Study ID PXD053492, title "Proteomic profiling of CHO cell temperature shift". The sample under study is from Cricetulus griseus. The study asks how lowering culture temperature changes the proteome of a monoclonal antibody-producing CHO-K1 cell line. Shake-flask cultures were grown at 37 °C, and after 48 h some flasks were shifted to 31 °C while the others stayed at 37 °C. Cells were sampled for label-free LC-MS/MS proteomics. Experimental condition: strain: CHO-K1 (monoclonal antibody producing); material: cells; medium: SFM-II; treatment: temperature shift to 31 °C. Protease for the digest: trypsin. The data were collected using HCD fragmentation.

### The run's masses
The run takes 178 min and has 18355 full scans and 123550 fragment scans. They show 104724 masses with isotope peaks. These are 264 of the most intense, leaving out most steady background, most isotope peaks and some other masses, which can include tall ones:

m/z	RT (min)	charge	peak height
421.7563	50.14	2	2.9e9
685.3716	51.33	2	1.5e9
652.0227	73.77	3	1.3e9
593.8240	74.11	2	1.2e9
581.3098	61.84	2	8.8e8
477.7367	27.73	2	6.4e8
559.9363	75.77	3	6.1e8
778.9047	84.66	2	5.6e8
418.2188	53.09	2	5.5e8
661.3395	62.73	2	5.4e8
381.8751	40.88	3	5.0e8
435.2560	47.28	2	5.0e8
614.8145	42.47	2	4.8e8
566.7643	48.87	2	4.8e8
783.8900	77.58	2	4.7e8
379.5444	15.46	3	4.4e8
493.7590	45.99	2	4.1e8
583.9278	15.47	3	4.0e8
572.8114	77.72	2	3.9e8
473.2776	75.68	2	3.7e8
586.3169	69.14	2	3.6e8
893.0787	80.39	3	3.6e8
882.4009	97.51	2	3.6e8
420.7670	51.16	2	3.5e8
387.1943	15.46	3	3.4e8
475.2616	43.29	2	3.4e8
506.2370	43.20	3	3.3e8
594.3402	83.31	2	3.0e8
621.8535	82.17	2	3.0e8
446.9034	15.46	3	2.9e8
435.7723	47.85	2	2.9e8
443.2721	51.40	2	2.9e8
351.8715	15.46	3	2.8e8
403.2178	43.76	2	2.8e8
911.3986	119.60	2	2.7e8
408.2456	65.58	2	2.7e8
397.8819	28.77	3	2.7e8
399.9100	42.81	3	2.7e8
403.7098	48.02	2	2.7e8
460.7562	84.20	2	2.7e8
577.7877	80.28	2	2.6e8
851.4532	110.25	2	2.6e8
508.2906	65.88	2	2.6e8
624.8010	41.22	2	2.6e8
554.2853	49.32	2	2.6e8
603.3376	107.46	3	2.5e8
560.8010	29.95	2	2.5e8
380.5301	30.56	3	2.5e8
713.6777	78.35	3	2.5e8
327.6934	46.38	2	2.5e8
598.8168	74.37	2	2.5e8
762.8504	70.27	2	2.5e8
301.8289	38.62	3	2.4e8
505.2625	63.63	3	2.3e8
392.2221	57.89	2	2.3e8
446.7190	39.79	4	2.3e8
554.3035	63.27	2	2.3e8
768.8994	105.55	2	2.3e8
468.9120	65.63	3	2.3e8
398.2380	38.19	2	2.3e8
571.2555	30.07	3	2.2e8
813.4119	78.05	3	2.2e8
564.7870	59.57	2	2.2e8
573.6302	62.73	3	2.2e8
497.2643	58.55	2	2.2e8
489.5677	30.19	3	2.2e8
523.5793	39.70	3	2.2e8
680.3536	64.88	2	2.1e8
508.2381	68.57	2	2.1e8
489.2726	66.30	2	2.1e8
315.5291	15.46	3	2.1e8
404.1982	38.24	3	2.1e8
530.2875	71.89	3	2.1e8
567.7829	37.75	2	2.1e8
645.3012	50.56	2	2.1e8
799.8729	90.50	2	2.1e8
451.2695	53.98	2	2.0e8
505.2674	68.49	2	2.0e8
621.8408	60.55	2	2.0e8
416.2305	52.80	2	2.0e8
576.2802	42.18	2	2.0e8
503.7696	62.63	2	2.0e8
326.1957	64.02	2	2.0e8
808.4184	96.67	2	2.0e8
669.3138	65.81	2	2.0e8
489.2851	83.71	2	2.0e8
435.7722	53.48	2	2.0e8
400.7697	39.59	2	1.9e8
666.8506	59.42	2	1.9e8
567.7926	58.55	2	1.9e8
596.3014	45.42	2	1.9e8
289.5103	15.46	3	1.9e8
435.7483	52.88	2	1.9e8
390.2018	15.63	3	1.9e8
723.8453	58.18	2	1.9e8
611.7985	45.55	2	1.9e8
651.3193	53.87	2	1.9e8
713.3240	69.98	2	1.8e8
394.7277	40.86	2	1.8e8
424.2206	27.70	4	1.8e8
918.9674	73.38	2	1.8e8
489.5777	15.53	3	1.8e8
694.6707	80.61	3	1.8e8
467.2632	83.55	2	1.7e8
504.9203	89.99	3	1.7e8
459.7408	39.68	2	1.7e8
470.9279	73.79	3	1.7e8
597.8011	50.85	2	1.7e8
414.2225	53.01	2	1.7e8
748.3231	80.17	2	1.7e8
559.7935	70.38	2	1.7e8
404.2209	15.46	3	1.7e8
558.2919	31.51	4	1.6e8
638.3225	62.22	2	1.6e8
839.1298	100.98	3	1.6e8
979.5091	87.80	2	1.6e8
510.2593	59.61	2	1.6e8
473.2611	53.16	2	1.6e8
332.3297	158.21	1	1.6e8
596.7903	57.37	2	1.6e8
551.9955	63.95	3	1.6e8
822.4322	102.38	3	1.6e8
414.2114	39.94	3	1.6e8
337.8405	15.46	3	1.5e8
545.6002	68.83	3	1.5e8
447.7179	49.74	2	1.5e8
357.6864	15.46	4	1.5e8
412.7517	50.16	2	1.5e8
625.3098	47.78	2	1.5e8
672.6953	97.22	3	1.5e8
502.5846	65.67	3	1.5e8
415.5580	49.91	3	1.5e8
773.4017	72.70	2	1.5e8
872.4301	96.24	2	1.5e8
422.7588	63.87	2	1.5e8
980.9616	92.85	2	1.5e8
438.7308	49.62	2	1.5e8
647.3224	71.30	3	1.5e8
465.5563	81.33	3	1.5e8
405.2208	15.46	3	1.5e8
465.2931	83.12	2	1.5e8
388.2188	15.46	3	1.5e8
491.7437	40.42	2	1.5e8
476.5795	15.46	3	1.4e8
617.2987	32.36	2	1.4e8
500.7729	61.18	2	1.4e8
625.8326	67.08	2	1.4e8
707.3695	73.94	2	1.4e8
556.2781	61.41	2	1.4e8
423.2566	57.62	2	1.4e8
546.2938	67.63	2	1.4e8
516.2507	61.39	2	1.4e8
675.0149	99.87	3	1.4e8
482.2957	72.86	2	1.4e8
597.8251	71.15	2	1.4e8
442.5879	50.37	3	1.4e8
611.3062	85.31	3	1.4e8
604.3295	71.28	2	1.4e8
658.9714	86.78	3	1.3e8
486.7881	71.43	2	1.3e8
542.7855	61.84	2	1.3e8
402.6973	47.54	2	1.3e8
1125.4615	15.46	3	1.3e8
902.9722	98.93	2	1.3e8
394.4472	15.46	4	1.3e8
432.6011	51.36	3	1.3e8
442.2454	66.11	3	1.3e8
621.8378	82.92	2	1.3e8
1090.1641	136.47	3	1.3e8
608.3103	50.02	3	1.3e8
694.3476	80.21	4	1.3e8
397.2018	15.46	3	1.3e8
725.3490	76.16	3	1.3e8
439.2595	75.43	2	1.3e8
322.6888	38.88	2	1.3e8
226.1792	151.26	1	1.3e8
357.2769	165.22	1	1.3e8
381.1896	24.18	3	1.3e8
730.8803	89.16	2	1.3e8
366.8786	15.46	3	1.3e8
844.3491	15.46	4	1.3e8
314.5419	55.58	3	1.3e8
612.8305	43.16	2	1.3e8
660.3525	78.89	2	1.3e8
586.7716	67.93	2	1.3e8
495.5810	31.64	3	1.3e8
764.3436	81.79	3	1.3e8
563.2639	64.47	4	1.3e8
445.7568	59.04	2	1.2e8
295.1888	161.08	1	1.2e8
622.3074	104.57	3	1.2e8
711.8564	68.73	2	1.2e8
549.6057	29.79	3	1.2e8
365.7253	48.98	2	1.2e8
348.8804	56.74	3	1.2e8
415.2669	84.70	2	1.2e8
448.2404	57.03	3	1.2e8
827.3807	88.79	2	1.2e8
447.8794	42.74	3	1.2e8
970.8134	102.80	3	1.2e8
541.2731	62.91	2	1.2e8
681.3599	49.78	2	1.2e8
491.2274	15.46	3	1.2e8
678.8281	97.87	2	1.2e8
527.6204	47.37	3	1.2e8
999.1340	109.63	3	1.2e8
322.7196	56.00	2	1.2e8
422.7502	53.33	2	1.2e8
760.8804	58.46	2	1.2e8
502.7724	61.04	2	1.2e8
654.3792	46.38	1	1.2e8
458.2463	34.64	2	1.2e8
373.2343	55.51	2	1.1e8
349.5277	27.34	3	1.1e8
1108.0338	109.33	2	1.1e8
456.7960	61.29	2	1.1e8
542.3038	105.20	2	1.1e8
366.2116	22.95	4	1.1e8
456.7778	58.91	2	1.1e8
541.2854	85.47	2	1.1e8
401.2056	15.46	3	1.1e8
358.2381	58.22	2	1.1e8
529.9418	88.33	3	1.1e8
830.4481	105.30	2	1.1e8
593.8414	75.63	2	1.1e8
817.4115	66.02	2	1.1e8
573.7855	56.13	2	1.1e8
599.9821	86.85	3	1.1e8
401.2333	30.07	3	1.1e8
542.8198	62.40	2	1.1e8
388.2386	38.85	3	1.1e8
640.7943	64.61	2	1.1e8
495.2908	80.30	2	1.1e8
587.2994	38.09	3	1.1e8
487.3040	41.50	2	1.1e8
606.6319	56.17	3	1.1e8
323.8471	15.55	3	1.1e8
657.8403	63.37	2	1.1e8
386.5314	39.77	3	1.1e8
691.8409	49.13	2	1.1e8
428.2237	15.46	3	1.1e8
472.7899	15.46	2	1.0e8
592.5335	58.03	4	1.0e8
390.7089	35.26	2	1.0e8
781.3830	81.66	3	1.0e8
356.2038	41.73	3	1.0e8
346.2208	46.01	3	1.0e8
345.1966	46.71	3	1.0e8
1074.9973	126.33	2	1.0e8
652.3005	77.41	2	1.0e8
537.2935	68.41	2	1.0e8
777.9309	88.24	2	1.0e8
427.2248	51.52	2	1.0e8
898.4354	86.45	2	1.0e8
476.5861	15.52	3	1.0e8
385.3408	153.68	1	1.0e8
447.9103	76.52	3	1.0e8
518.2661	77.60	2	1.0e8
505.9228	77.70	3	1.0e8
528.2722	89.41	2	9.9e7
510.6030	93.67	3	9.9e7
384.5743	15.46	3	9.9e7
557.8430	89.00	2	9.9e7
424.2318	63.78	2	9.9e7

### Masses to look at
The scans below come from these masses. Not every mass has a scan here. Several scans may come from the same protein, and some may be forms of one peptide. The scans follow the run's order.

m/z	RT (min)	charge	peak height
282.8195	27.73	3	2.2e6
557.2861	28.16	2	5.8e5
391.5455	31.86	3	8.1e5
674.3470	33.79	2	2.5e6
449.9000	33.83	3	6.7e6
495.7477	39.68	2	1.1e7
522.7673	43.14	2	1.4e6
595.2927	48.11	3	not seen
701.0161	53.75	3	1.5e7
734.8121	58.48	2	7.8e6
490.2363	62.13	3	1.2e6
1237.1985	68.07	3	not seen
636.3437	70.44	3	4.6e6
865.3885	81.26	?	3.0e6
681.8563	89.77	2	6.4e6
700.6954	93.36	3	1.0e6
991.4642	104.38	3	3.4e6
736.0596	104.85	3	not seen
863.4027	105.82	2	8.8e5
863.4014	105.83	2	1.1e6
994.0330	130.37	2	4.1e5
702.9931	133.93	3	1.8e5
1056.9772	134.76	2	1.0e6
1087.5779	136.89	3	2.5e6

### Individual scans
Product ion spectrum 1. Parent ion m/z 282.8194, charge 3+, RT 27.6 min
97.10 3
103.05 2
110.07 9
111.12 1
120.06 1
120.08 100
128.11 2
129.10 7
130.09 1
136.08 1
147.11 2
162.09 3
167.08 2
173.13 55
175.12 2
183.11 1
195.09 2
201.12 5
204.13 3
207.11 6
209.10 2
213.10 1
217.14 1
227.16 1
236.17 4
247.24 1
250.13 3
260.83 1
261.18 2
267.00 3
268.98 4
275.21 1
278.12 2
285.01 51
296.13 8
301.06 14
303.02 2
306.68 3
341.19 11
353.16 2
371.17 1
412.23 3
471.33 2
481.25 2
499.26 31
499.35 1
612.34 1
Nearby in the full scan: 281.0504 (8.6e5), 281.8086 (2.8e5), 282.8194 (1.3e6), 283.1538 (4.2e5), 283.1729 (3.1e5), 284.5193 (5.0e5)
Peak labels:
y1 +K: 147.11
y2 +G: 204.13
y3 +H: 341.19
y4 +A: 412.23
y5 +S: 499.26
y5++: 250.13
y6 +I: 612.34
y6++: 306.68
y1-H2O: 129.10
y1-NH3: 130.09
y5-H2O: 481.25
a2: 207.11
SI-CO internal: 173.13
SI-H2O internal: 183.11
HG internal: 195.09
SI internal: 201.12
AH internal: 209.10
SAH-H2O internal: 278.12
SAH internal: 296.13
SAHG internal: 353.16
immonium H: 110.07
immonium F: 120.08
Sequence: FSISAHGK
Probability correct: 0.99

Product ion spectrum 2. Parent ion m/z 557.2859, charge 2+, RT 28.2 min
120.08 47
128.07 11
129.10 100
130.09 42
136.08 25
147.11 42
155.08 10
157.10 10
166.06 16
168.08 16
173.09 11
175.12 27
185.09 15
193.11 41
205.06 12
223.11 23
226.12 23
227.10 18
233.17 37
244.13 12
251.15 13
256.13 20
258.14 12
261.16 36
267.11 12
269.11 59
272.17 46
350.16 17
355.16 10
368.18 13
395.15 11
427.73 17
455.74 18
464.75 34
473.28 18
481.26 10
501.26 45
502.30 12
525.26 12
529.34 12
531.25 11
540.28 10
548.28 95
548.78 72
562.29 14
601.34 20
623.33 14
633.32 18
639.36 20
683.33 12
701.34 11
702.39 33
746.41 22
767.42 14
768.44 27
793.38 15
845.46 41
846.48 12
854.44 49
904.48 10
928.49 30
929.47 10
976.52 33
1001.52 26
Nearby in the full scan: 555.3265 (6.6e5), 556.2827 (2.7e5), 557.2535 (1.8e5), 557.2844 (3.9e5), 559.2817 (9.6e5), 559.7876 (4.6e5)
Peak labels:
y1 +K: 147.11
y2 +N: 261.16
y5 +ATE: 562.29
y6 +A: 633.32
y7 +L: 746.41
y8 +V: 845.46
y9 +M: 976.52
b2 +HM: 269.11
b3 +V: 368.18
b4 +L: 481.26
b6 +AA: 623.33
y1-H2O: 129.10
y1-NH3: 130.09
y2-NH3: 244.13
b3-H2O: 350.16
precursor-H2O++: 548.28
precursor-NH3++: 548.78
Sequence: HMVLAATENK
Probability correct: 0.99

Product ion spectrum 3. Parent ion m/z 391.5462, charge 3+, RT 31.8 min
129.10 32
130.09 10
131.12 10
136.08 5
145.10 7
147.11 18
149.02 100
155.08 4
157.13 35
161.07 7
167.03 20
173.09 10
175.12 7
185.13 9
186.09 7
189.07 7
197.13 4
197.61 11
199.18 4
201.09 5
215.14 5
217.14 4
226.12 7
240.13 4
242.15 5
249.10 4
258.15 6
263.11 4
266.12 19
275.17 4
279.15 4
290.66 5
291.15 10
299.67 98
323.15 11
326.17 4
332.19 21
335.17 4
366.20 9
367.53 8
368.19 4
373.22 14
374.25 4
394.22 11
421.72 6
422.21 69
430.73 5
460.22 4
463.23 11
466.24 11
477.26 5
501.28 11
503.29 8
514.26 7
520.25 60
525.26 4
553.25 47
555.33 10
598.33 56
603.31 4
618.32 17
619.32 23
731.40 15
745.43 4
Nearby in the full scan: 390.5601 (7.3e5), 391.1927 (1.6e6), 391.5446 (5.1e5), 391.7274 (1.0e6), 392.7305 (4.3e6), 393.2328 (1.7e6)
Peak labels:
y1 +K: 147.11
y3 +AR: 374.25
y4 +E: 503.29
y5 +D: 618.32
y6 +L: 731.40
y6++: 366.20
y7++ +E: 430.73
y8++ +A: 466.24
b2 +LQ: 242.15
y1-H2O: 129.10
y1-NH3: 130.09
y7-H2O++: 421.72
y7-NH3++: 422.21
Sequence: LQAELDEARK
Probability correct: 0.99

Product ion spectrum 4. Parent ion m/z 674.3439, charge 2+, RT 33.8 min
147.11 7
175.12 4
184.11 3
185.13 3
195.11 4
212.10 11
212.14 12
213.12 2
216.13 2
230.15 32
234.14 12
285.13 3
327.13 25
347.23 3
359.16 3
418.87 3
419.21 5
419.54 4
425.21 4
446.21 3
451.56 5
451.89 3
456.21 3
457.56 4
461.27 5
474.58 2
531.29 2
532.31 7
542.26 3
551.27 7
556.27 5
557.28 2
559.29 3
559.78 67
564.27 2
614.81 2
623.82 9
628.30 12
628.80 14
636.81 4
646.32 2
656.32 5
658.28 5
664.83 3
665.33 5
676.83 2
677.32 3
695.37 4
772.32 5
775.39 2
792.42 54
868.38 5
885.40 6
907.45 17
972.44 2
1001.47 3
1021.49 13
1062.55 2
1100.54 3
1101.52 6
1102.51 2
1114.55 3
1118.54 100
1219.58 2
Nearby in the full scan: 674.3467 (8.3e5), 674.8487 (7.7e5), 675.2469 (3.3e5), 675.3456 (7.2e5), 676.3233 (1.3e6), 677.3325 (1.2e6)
Peak labels:
y1 +K: 147.11
y2 +S: 234.14
y3 +L: 347.23
y4 +N: 461.27
y5 +A: 532.31
y6 +Y: 695.37
y7 +P: 792.42
y8 +D: 907.45
y9 +N: 1021.49
y10 +P: 1118.54
y10++: 559.78
y11++ +K: 623.82
b2 +TK: 230.15
b5 +PND: 556.27
b9: 1001.47
b10 +L: 1114.55
y2-H2O: 216.13
y7-NH3: 775.39
y10-H2O: 1100.54
y10-NH3: 1101.52
y10-NH3++: 551.27
b2-H2O: 212.14
b2-NH3: 213.12
PN-CO internal: 184.11
PN internal: 212.10
PND internal: 327.13
PYANLS internal: 646.32
PNDPYA internal: 658.28
Sequence: TKPNDPYANLSK
Probability correct: 0.99

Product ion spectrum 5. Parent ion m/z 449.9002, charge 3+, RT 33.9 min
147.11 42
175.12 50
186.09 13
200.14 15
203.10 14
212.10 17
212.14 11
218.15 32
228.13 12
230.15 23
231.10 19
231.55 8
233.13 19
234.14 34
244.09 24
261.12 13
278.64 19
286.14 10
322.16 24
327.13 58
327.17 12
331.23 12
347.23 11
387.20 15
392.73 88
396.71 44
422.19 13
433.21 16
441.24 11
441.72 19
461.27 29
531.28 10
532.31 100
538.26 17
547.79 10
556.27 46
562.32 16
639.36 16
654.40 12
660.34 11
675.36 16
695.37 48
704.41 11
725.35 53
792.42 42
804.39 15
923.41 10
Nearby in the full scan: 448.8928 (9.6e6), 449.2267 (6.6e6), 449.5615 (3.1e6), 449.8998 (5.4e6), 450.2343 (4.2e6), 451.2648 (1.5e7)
Same neutral mass as scan 4, in a different charge state and at about the same time. Recurring here: that scan's b5, y1, y2, y3, y4, y5, y6 and y7.
Peak labels:
y1 +K: 147.11
y2 +S: 234.14
y3 +L: 347.23
y4 +N: 461.27
y5 +A: 532.31
y6 +Y: 695.37
y7 +P: 792.42
y7++: 396.71
b2 +TK: 230.15
b4 +PN: 441.24
b5 +D: 556.27
b5++: 278.64
b6++ +P: 327.17
b2-H2O: 212.14
b5-H2O: 538.26
AN internal: 186.09
NL-CO internal: 200.14
PN internal: 212.10
NL internal: 228.13
PY-CO internal: 233.13
PY internal: 261.12
PND internal: 327.13
Sequence: TKPNDPYANLSK
Probability correct: 0.99

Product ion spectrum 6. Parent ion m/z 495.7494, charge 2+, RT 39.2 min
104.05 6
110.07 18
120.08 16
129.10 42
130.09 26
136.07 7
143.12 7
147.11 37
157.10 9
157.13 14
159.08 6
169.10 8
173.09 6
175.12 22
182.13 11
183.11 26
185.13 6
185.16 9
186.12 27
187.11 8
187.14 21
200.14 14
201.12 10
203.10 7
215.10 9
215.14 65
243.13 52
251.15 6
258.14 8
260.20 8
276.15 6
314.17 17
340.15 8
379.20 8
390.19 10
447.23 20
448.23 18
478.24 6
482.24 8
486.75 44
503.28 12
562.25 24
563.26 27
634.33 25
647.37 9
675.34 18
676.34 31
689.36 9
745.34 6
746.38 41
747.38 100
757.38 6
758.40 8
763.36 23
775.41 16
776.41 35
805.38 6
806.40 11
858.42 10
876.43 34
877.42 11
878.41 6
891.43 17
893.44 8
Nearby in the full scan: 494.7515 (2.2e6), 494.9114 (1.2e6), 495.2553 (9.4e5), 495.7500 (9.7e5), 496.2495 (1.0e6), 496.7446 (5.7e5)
Peak labels:
y1 +K: 147.11
y2 +E: 276.15
y3 +N: 390.19
y4 +L: 503.28
y5 +M: 634.33
y6 +E: 763.36
y1-H2O: 129.10
y1-NH3: 130.09
y2-H2O: 258.14
b3-NH3: 340.15
a2: 200.14
precursor-H2O++: 486.75
immonium M: 104.05
Sequence: QVEMLNEK
Probability correct: 0.99

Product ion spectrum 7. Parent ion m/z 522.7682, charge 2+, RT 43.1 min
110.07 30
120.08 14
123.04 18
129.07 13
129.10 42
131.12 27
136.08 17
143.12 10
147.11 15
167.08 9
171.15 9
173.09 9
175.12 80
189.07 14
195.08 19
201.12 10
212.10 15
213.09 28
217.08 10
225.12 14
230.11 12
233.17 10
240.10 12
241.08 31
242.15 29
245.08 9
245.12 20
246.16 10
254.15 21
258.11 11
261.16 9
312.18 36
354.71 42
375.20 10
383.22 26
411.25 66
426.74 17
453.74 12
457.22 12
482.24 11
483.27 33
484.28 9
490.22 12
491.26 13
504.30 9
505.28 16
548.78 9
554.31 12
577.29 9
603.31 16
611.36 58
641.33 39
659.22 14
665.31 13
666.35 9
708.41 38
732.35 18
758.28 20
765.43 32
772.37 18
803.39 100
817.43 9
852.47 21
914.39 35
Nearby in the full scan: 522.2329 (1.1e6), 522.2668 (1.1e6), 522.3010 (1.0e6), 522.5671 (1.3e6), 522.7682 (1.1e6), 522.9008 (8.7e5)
Relative to scan 3, this peptide measures about 128.09 Da lighter. Recurring here: that scan's b2. Moved by the same mass: scan 3's y3 to 246.16 (y2 here), y4 to 375.20 (y3 here), y5 to 490.22 (y4 here), y6 to 603.31 (y5 here).
Peak labels:
y1 +R: 175.12
y2 +A: 246.16
y3 +E: 375.20
y4 +D: 490.22
y5 +L: 603.31
y6 +E: 732.35
y7 +A: 803.39
b2 +LQ: 242.15
y8-H2O++: 457.22
b2-NH3: 225.12
Sequence: LQAELDEAR
Probability correct: 0.99

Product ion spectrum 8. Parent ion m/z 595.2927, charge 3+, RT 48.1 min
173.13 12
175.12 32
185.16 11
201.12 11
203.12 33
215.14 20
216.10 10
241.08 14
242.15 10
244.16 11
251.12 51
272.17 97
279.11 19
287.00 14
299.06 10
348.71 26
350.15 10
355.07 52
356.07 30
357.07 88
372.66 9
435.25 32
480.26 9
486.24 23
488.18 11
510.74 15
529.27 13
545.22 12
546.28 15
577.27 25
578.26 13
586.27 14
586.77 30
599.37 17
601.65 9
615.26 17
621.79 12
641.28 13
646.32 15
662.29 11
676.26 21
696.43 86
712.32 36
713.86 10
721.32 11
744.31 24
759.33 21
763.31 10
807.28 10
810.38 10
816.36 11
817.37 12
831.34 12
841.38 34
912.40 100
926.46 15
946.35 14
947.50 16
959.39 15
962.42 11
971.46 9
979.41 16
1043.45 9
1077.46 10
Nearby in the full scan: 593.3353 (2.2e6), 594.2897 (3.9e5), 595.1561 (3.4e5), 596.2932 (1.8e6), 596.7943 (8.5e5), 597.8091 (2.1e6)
Peak labels:
y5: 599.37
y6 +P: 696.43
y6++: 348.71
b5: 615.26
b6 +E: 744.31
b6++: 372.66
b7 +S: 831.34
b8 +Q: 959.39
b14-H2O++: 810.38
Sequence: KNQDEESQEPPELLK
Probability correct: 0.99

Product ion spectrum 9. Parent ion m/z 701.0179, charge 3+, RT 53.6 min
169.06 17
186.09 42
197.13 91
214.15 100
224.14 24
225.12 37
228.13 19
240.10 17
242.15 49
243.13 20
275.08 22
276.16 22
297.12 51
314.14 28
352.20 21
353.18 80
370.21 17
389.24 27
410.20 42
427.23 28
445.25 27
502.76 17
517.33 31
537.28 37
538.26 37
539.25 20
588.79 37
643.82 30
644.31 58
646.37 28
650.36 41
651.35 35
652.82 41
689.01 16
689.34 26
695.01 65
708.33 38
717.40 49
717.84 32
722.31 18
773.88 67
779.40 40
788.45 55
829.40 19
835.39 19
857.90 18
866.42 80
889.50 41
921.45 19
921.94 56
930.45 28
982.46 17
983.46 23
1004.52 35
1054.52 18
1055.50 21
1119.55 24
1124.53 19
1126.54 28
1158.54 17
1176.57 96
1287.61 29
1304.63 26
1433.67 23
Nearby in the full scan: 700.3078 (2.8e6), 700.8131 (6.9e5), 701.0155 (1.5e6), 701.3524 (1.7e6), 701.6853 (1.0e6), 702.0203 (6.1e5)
Peak labels:
y2 +EK: 276.16
y3 +L: 389.24
y4 +K: 517.33
y5 +E: 646.37
y7 +AA: 788.45
y8 +T: 889.50
y8++: 445.25
y9 +D: 1004.52
y9++: 502.76
y10 +D: 1119.55
y11 +G: 1176.57
y11++: 588.79
y12 +Q: 1304.63
y12++: 652.82
y13 +E: 1433.67
y14++ +L: 773.88
y16++ +GQ: 866.42
y17++ +Q: 930.45
b2 +QL: 242.15
b3 +Q: 370.21
b4 +G: 427.23
y12-NH3: 1287.61
y12-H2O++: 643.82
y12-NH3++: 644.31
y13-H2O++: 708.33
y15-NH3++: 829.40
y16-NH3++: 857.90
y17-H2O++: 921.45
y17-NH3++: 921.94
b2-H2O: 224.14
b2-NH3: 225.12
b3-H2O: 352.20
b3-NH3: 353.18
b4-NH3: 410.20
b5-H2O: 537.28
b5-NH3: 538.26
b6-H2O: 650.36
b6-NH3: 651.35
b7-H2O: 779.40
a2: 214.15
precursor-H2O+++: 695.01
QG internal: 186.09
LE internal: 243.13
QGQ internal: 314.14
Sequence: QLQGQLEQGDDTAAEKLEK
Probability correct: 0.99

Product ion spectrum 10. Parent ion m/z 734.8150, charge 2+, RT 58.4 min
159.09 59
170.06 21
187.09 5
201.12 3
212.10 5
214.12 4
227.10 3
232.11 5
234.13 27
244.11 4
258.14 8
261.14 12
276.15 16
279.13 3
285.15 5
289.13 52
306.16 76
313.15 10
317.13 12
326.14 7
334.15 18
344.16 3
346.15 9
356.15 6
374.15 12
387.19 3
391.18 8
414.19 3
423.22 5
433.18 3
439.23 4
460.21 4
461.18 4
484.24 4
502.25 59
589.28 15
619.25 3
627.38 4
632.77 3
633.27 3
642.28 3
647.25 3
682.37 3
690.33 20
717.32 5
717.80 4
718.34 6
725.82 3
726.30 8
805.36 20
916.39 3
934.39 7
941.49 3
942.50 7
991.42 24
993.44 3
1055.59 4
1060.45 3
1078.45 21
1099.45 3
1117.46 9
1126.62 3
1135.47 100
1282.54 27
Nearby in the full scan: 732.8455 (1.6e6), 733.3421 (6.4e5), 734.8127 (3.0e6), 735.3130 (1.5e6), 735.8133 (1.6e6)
Peak labels:
y2 +EK: 276.15
y4 +PE: 502.25
y5 +S: 589.28
y6 +T: 690.33
y7 +D: 805.36
y8 +E: 934.39
y9 +G: 991.42
y10 +S: 1078.45
y11 +G: 1135.47
y12 +F: 1282.54
b2 +WF: 334.15
b3 +G: 391.18
y2-H2O: 258.14
y3-H2O: 387.19
y4-H2O: 484.24
y8-H2O: 916.39
y10-H2O: 1060.45
y11-H2O: 1117.46
y12-H2O++: 632.77
y12-NH3++: 633.27
a2: 306.16
precursor-NH3++: 726.30
PE internal: 227.10
PEE internal: 356.15
immonium W: 159.09
Sequence: WFGSGEDTSPEEK
Probability correct: 0.99

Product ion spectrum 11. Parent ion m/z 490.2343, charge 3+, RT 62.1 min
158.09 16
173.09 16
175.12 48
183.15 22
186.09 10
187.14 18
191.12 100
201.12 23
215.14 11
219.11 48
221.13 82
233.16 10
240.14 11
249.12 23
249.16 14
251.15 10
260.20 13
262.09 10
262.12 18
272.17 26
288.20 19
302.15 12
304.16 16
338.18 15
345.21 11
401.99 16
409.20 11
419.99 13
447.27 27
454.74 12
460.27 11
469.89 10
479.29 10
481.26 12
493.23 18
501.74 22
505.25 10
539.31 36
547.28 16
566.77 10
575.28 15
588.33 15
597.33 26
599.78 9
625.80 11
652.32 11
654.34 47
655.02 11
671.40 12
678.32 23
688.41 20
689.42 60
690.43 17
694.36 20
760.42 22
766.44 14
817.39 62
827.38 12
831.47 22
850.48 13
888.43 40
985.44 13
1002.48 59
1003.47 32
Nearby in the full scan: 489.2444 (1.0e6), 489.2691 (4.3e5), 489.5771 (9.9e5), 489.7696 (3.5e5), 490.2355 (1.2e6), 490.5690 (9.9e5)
Peak labels:
y1 +R: 175.12
y2 +L: 288.20
y4 +NH: 539.31
y5 +D: 654.34
y6 +Y: 817.39
y6++: 409.20
y7 +A: 888.43
y8 +N: 1002.48
y8++: 501.74
y9++ +F: 575.28
y10++ +T: 625.80
b2 +FA: 219.11
b6: 652.32
y1-NH3: 158.09
y8-NH3: 985.44
y8-NH3++: 493.23
y9-NH3++: 566.77
b3-H2O: 302.15
a2: 191.12
AT internal: 173.09
NA internal: 186.09
TF-CO internal: 221.13
TF internal: 249.12
HL internal: 251.15
FN internal: 262.12
Sequence: FATFNAYDNHLR
Probability correct: 0.99

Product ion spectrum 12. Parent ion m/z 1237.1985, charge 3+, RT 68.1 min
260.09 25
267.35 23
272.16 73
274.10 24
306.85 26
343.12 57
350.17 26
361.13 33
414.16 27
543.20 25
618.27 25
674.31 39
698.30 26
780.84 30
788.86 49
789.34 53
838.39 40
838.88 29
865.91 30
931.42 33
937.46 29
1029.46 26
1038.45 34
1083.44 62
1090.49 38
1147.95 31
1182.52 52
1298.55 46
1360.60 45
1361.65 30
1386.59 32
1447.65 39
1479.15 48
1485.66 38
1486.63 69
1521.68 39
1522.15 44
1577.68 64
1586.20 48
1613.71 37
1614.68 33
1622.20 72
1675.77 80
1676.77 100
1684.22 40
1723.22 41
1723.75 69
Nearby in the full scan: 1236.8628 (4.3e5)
Peak labels:
y11: 1083.44
y12 +V: 1182.52
y16: 1614.68
b3 +SLA: 272.16
b7: 674.31
b14: 1360.60
b15 +S: 1447.65
b16++ +E: 788.86
b17 +V: 1675.77
b17++: 838.39
b30++: 1521.68
b31++ +E: 1586.20
y4-H2O: 361.13
b21-H2O++: 1038.45
b31-NH3++: 1577.68
DSA internal: 274.10
b17 iso1: 1676.77
Sequence: SLAAEDSAGDSKDLSEVSETTESTDVKDSSEASDSAS isolated at M+2
Probability correct: 0.90

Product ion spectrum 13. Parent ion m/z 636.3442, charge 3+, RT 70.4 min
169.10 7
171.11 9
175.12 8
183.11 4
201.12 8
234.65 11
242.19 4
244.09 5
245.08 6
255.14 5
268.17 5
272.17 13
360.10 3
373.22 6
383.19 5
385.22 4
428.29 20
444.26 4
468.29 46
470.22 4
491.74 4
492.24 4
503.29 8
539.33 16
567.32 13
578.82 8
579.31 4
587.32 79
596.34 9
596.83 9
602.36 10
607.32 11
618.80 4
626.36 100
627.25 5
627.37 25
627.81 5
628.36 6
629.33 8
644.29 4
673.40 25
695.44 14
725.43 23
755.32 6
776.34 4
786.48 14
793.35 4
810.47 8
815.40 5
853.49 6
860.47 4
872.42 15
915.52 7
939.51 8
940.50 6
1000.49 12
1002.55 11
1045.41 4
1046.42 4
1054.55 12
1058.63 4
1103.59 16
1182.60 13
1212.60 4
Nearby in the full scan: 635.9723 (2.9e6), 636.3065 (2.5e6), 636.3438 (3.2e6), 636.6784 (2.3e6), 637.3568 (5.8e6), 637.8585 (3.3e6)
Peak labels:
y1 +R: 175.12
y2 +P: 272.17
y4 +PV: 468.29
y4++: 234.65
y5 +A: 539.33
y6 +S: 626.36
y7 +V: 725.43
y8 +Q: 853.49
y11 +DED: 1212.60
b2 +KL: 242.19
b4 +SV: 428.29
b7 +PAV: 695.44
b8 +D: 810.47
b9 +E: 939.51
b10 +D: 1054.55
b11 +Q: 1182.60
y2-NH3: 255.14
PA internal: 169.10
AV internal: 171.11
LS-H2O internal: 183.11
LS internal: 201.12
DQ internal: 244.09
DE internal: 245.08
VPA internal: 268.17
DED internal: 360.10
PAVD internal: 383.19
Sequence: KLSVPAVDEDQVSAPVPR
Probability correct: 0.99
Likely also present: EVYMGNVIQGGEGQAPTR (3+), giving y3 373.22, y4 444.26, y6 629.33, b7 793.35, y8 815.40, y9 872.42

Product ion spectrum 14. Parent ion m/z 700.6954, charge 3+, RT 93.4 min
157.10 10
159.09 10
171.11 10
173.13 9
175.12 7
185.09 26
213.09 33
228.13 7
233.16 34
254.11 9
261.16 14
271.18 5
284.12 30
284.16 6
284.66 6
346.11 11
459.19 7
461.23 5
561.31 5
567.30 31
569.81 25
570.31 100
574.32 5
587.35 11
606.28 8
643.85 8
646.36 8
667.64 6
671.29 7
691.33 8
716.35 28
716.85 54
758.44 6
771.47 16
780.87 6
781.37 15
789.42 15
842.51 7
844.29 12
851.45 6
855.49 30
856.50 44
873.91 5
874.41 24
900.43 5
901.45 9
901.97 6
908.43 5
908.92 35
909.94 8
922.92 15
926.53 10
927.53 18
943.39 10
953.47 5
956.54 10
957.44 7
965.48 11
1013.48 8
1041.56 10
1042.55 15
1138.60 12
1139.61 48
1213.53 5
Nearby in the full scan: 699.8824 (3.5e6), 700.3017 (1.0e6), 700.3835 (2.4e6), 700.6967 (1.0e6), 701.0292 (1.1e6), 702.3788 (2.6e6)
Peak labels:
y5: 587.35
y7 +AI: 771.47
y8 +A: 842.51
y9 +N: 956.54
y17++: 901.45
y19++ +GA: 965.48
b2 +GL: 171.11
b3 +G: 228.13
b11: 1013.48
Sequence: GLGADGLDKDAMNAAIQQAIK
Probability correct: 0.90
Likely also present: LFPDAPLALEANK (2+), giving b2 261.16, y4 461.23, y5 574.32, y7 758.44, y8 855.49, y9 926.53, y10 1041.56

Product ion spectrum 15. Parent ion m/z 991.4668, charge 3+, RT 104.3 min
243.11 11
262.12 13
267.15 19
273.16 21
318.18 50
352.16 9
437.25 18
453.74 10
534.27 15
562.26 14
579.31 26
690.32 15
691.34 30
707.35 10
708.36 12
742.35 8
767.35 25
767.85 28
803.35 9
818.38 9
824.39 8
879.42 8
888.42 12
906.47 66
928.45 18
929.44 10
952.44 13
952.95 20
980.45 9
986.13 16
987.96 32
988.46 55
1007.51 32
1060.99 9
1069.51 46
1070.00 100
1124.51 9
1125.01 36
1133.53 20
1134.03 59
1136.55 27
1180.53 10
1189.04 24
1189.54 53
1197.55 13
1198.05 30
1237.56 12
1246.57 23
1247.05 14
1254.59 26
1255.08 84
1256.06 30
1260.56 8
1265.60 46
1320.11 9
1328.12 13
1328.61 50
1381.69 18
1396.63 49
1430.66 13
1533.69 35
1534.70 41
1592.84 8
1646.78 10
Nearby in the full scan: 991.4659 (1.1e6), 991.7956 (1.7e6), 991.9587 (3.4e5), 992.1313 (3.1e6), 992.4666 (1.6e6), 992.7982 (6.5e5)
Peak labels:
y5: 708.36
y7 +PT: 906.47
y7++: 453.74
y8 +T: 1007.51
y9 +E: 1136.55
y10 +E: 1265.60
y11 +M: 1396.63
y12 +H: 1533.69
y12++: 767.35
y13 +L: 1646.78
y15++ +EQ: 952.44
y16++ +A: 987.96
y18++ +QY: 1133.53
y20++ +NQ: 1254.59
y21++ +F: 1328.12
b3 +IGF: 318.18
b6 +FNQ: 707.35
b9 +QYA: 1069.51
b20++: 1197.55
y5-NH3: 691.34
y14-NH3++: 879.42
y17-NH3++: 1060.99
y18-NH3++: 1125.01
b5-NH3: 562.26
b6-NH3: 690.32
b7-NH3: 818.38
b8-H2O: 980.45
b10-H2O: 1180.53
b19-NH3++: 1124.51
b20-NH3++: 1189.04
NQ internal: 243.11
FN internal: 262.12
GFF internal: 352.16
y12++ iso1: 767.85
y16++ iso1: 988.46
b20-NH3++ iso1: 1189.54
b20++ iso1: 1198.05
y12 iso1: 1534.70
Sequence: IGFFNQQYAEQLHMEETPTEYLQR
Probability correct: 0.99

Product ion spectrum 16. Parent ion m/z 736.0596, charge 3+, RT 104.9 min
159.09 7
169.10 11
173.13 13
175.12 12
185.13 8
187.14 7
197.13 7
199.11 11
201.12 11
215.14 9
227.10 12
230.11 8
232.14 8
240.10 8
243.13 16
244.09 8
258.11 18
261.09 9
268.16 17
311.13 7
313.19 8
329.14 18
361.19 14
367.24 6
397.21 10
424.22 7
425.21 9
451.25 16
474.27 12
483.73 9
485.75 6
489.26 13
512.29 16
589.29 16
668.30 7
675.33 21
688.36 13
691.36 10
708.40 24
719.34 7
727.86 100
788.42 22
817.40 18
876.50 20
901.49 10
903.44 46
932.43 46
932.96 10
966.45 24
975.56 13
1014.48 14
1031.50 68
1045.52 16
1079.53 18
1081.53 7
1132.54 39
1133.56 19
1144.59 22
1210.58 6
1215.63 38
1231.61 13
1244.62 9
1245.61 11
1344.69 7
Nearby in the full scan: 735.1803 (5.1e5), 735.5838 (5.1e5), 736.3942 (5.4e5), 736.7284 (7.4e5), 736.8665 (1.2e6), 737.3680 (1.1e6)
Peak labels:
y1 +R: 175.12
y2 +G: 232.14
y4 +LE: 474.27
y5 +D: 589.29
y6 +V: 688.36
y7 +E: 817.40
y8 +D: 932.43
y9 +I: 1045.52
y10 +S: 1132.54
y11 +V: 1231.61
b2 +LA: 185.13
b3 +Q: 313.19
b5 +QA: 512.29
b7 +PV: 708.40
b9 +PA: 876.50
b10 +V: 975.56
b4-NH3: 424.22
b8-NH3: 788.42
APV internal: 268.16
VPAV internal: 367.24
Sequence: LAQQAPVPAVVSIDEVDLEGR
Probability correct: 0.99

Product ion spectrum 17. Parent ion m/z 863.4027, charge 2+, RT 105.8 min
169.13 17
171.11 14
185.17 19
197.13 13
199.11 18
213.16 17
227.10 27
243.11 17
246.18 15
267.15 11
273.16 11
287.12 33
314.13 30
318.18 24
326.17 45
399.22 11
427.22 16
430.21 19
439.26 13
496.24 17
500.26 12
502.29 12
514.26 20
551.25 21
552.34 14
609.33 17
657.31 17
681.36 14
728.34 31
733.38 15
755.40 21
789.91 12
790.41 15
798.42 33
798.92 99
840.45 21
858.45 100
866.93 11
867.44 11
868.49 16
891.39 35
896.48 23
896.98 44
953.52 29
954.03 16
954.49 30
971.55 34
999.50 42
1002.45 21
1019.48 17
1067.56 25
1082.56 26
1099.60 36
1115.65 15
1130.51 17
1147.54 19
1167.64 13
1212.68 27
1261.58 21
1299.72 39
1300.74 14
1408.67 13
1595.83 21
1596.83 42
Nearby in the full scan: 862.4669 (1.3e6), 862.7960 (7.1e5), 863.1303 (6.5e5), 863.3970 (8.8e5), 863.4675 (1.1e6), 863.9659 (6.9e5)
Peak labels:
y2 +HM: 287.12
y5 +EQL: 657.31
y6 +A: 728.34
y7 +Y: 891.39
y8 +Q: 1019.48
y9 +Q: 1147.54
y10 +N: 1261.58
b2 +IG: 171.11
b3 +F: 318.18
y8-NH3: 1002.45
y9-NH3: 1130.51
Sequence: IGFFNQQYAEQLHM
Probability correct: 0.99

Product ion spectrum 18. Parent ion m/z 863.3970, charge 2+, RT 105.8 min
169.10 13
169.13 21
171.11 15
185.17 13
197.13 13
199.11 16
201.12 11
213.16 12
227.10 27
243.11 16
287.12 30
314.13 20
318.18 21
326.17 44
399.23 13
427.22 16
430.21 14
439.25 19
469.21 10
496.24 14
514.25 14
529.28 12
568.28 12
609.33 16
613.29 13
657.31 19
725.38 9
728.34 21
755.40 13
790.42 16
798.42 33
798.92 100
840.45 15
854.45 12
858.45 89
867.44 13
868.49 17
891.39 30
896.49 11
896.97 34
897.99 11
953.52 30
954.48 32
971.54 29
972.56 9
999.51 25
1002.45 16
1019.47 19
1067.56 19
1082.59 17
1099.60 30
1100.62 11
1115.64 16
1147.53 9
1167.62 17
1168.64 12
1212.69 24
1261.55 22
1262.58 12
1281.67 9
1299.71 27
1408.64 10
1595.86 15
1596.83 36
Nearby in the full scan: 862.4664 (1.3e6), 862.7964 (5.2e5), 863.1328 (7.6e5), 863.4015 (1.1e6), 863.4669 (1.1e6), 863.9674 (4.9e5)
Same precursor as scan 17 and at about the same time. The peaks in common include scan 17's b2, b3, y2, y5, y6, y7, y8 and y9.
Peak labels:
y2 +HM: 287.12
y5 +EQL: 657.31
y6 +A: 728.34
y7 +Y: 891.39
y8 +Q: 1019.47
y9 +Q: 1147.53
y10 +N: 1261.55
y11 +F: 1408.64
b2 +IG: 171.11
b3 +F: 318.18
y8-NH3: 1002.45
Sequence: IGFFNQQYAEQLHM
Probability correct: 0.90

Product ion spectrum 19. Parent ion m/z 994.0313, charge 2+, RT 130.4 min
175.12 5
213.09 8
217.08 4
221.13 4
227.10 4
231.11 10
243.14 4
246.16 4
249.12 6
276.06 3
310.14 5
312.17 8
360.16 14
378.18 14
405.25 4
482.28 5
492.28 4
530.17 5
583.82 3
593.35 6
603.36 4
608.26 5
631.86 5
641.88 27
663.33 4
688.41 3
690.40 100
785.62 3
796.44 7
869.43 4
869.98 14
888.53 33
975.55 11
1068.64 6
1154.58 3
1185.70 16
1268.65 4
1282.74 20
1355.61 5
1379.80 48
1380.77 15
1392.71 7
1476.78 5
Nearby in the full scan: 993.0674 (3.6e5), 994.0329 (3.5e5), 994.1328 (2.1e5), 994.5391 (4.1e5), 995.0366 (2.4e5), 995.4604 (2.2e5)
Peak labels:
y3 +HGV: 312.17
y5 +GL: 482.28
y9: 888.53
y10 +S: 975.55
y12 +PL: 1185.70
y12++: 593.35
y13 +P: 1282.74
y13++: 641.88
y14 +P: 1379.80
y14++: 690.40
y16++ +PD: 796.44
y17++ +F: 869.98
b2 +FT: 249.12
b5 +FPD: 608.26
b13: 1392.71
b2-H2O: 231.11
b3-H2O: 378.18
a2: 221.13
PD internal: 213.09
PDP internal: 310.14
FPD internal: 360.16
PPPL internal: 405.25
PPPLS internal: 492.28
Sequence: FTFPDPPPLSPPVLGLHGV
Probability correct: 0.99

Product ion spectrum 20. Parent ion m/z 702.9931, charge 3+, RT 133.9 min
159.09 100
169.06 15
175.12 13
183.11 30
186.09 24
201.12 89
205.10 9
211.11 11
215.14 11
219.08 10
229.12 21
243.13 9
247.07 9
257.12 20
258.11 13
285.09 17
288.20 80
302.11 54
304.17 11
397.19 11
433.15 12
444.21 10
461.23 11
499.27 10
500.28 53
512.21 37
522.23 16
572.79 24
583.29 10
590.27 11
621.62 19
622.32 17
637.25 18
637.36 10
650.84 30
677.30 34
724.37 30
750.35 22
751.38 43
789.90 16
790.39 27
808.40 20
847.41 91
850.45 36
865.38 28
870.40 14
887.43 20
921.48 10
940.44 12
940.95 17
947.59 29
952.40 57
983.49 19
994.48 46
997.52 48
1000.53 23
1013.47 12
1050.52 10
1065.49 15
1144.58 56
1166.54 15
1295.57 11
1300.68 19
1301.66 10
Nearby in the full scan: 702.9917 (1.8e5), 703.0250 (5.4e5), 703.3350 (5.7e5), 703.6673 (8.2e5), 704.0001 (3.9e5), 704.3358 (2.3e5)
Peak labels:
y1 +R: 175.12
y4 +EMS: 522.23
y5 +D: 637.25
y6 +I: 750.35
y7 +D: 865.38
y8 +S: 952.40
y9 +L: 1065.49
y10 +T: 1166.54
y11 +E: 1295.57
b2 +GQ: 186.09
b3 +A: 257.12
b2-NH3: 169.06
Sequence: GQAVEDVLETLSDIDEMSR
Probability correct: 0.90

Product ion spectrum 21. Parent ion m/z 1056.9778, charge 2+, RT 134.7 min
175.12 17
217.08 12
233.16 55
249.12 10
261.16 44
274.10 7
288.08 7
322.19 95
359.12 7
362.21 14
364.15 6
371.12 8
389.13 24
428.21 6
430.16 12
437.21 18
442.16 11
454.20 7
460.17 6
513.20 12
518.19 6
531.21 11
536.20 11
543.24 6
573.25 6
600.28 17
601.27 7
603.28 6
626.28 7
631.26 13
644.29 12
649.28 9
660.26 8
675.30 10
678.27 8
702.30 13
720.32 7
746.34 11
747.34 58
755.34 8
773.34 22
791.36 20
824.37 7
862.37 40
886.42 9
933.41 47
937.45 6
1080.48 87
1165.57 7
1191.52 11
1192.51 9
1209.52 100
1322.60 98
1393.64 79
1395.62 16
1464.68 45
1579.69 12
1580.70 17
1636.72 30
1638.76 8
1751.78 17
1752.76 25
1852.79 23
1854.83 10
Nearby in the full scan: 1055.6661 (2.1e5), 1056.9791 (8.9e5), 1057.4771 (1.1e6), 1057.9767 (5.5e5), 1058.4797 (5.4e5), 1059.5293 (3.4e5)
Peak labels:
y1 +R: 175.12
y2 +F: 322.19
y3 +D: 437.21
y4 +Y: 600.28
y5 +F: 747.34
y6 +D: 862.37
y7 +A: 933.41
y8 +F: 1080.48
y9 +E: 1209.52
y10 +L: 1322.60
y11 +A: 1393.64
y12 +A: 1464.68
y13 +D: 1579.69
y14 +G: 1636.72
y16 +TD: 1852.79
b2 +LF: 261.16
b3 +T: 362.21
b6 +DGD: 649.28
b7 +A: 720.32
b8 +A: 791.36
y9-H2O: 1191.52
b7-H2O: 702.30
b8-H2O: 773.34
a2: 233.16
TD internal: 217.08
FT internal: 249.12
TDG internal: 274.10
DGD internal: 288.08
FTD internal: 364.15
TDGD internal: 389.13
y13 iso1: 1580.70
Sequence: LFTDGDAALEFADFYDFR
Probability correct: 0.99

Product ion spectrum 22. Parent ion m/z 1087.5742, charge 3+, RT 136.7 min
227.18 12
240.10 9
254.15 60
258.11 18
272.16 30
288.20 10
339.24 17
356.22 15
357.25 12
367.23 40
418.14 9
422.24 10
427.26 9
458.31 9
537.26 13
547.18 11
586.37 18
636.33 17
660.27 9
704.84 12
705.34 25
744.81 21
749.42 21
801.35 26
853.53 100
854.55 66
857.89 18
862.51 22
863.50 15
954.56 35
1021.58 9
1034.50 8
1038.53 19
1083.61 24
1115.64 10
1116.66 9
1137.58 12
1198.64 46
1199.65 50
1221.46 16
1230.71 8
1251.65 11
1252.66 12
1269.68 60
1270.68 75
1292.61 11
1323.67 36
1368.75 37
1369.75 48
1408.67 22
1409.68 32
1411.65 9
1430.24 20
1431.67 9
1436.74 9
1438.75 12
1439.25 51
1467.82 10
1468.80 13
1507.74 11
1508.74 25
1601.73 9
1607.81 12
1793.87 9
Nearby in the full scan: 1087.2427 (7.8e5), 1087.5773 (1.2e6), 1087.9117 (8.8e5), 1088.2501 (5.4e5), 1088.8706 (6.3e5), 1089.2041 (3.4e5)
Peak labels:
y2 +LR: 288.20
y4 +AV: 458.31
y5 +Q: 586.37
y8 +PAV: 853.53
y8++: 427.26
y9 +T: 954.56
y10 +E: 1083.61
y11 +D: 1198.64
y12 +A: 1269.68
y13 +V: 1368.75
y14 +V: 1467.82
b3 +ALS: 272.16
y12-NH3: 1252.66
b3-H2O: 254.15
b4-H2O: 367.23
b11-H2O: 1115.64
C(cam)EQ internal: 418.14
IPPN internal: 422.24
PPNID internal: 537.26
C(cam)EQE internal: 547.18
PPNIDV internal: 636.33
y11 iso1: 1199.65
y12 iso1: 1270.68
y13 iso1: 1369.75
Sequence: ALSIPPNIDVLLC(cam)EQEVVADETPAVQAVLR isolated at M+1
Probability correct: 0.65
Also possible: ALSIPPNIDVLLC(cam)EQ(deam)EVVADETPAVQAVLR [0.15]; ALSIPPN(deam)IDVLLC(cam)EQEVVADETPAVQAVLR [0.10]

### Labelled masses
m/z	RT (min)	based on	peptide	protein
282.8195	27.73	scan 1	FSISAHGK	Abcf1
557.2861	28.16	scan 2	HMVLAATENK	Naa10
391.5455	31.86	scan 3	LQAELDEARK	Lmnb2
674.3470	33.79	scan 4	TKPNDPYANLSK	Abcf1
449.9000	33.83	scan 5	TKPNDPYANLSK	Abcf1
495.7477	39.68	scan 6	QVEMLNEK	Cytoplasmic 60S subunit biogenesis factor ZNF622 (A0A061IK39)
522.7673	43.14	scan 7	LQAELDEAR	Lmnb2
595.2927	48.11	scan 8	KNQDEESQEPPELLK	Abcf1
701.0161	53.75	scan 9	QLQGQLEQGDDTAAEKLEK	Abcf1
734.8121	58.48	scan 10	WFGSGEDTSPEEK	Abcf1
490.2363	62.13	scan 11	FATFNAYDNHLR	Cytoplasmic 60S subunit biogenesis factor ZNF622 (A0A061IK39)
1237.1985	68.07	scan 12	SLAAEDSAGDSKDLSEVSETTESTDVKDSSEASDSAS isolated at M+2	Naa10
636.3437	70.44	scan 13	KLSVPAVDEDQVSAPVPR	Abcf1
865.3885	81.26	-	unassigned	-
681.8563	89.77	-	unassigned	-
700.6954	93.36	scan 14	GLGADGLDKDAMNAAIQQAIK	Cytoplasmic 60S subunit biogenesis factor ZNF622 (A0A061IK39)
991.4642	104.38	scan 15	IGFFNQQYAEQLHMEETPTEYLQR	Abcf1
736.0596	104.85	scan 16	LAQQAPVPAVVSIDEVDLEGR	Lmnb2
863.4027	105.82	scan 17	IGFFNQQYAEQLHM	Abcf1
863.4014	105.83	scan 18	IGFFNQQYAEQLHM	Abcf1
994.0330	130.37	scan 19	FTFPDPPPLSPPVLGLHGV	Abcf1
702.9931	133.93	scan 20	GQAVEDVLETLSDIDEMSR	Integrator complex subunit 1 (A0A061I5S7)
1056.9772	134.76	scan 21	LFTDGDAALEFADFYDFR	Cytoplasmic 60S subunit biogenesis factor ZNF622 (A0A061IK39)
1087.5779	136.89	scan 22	ALSIPPNIDVLLC(cam)EQEVVADETPAVQAVLR isolated at M+1 (modification uncertain)	Abcf1

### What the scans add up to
- Scans 1, 4, 5, 8, 9, 10, 13, 15, 17, 18, 19 and 22: 10 peptides of ATP-binding cassette sub-family F member 1 (Abcf1, A0A9J7J6T0). These scans cover residues 14-26, 104-121, 242-253, 307-314, 351-380, 394-412, 587-601, 610-628 and 688-711 of its 843 residues.
- Scans 2 and 12: 2 peptides of N-terminal amino-acid N(alpha)-acetyltransferase NatA (Naa10, A0A8C2LZU7). These scans cover residues 170-179 and 198-234 of its 234 residues.
- Scans 3, 7 and 16: 3 peptides of Lamin-B2 (Lmnb2, A0A9J7G319). These scans cover residues 159-168 and 498-518 of its 659 residues.
- Scans 6, 11, 14 and 21: 4 peptides of Cytoplasmic 60S subunit biogenesis factor ZNF622 (H671_2g5611, A0A061IK39). These scans cover residues 78-89, 107-114, 119-139 and 334-351 of its 519 residues.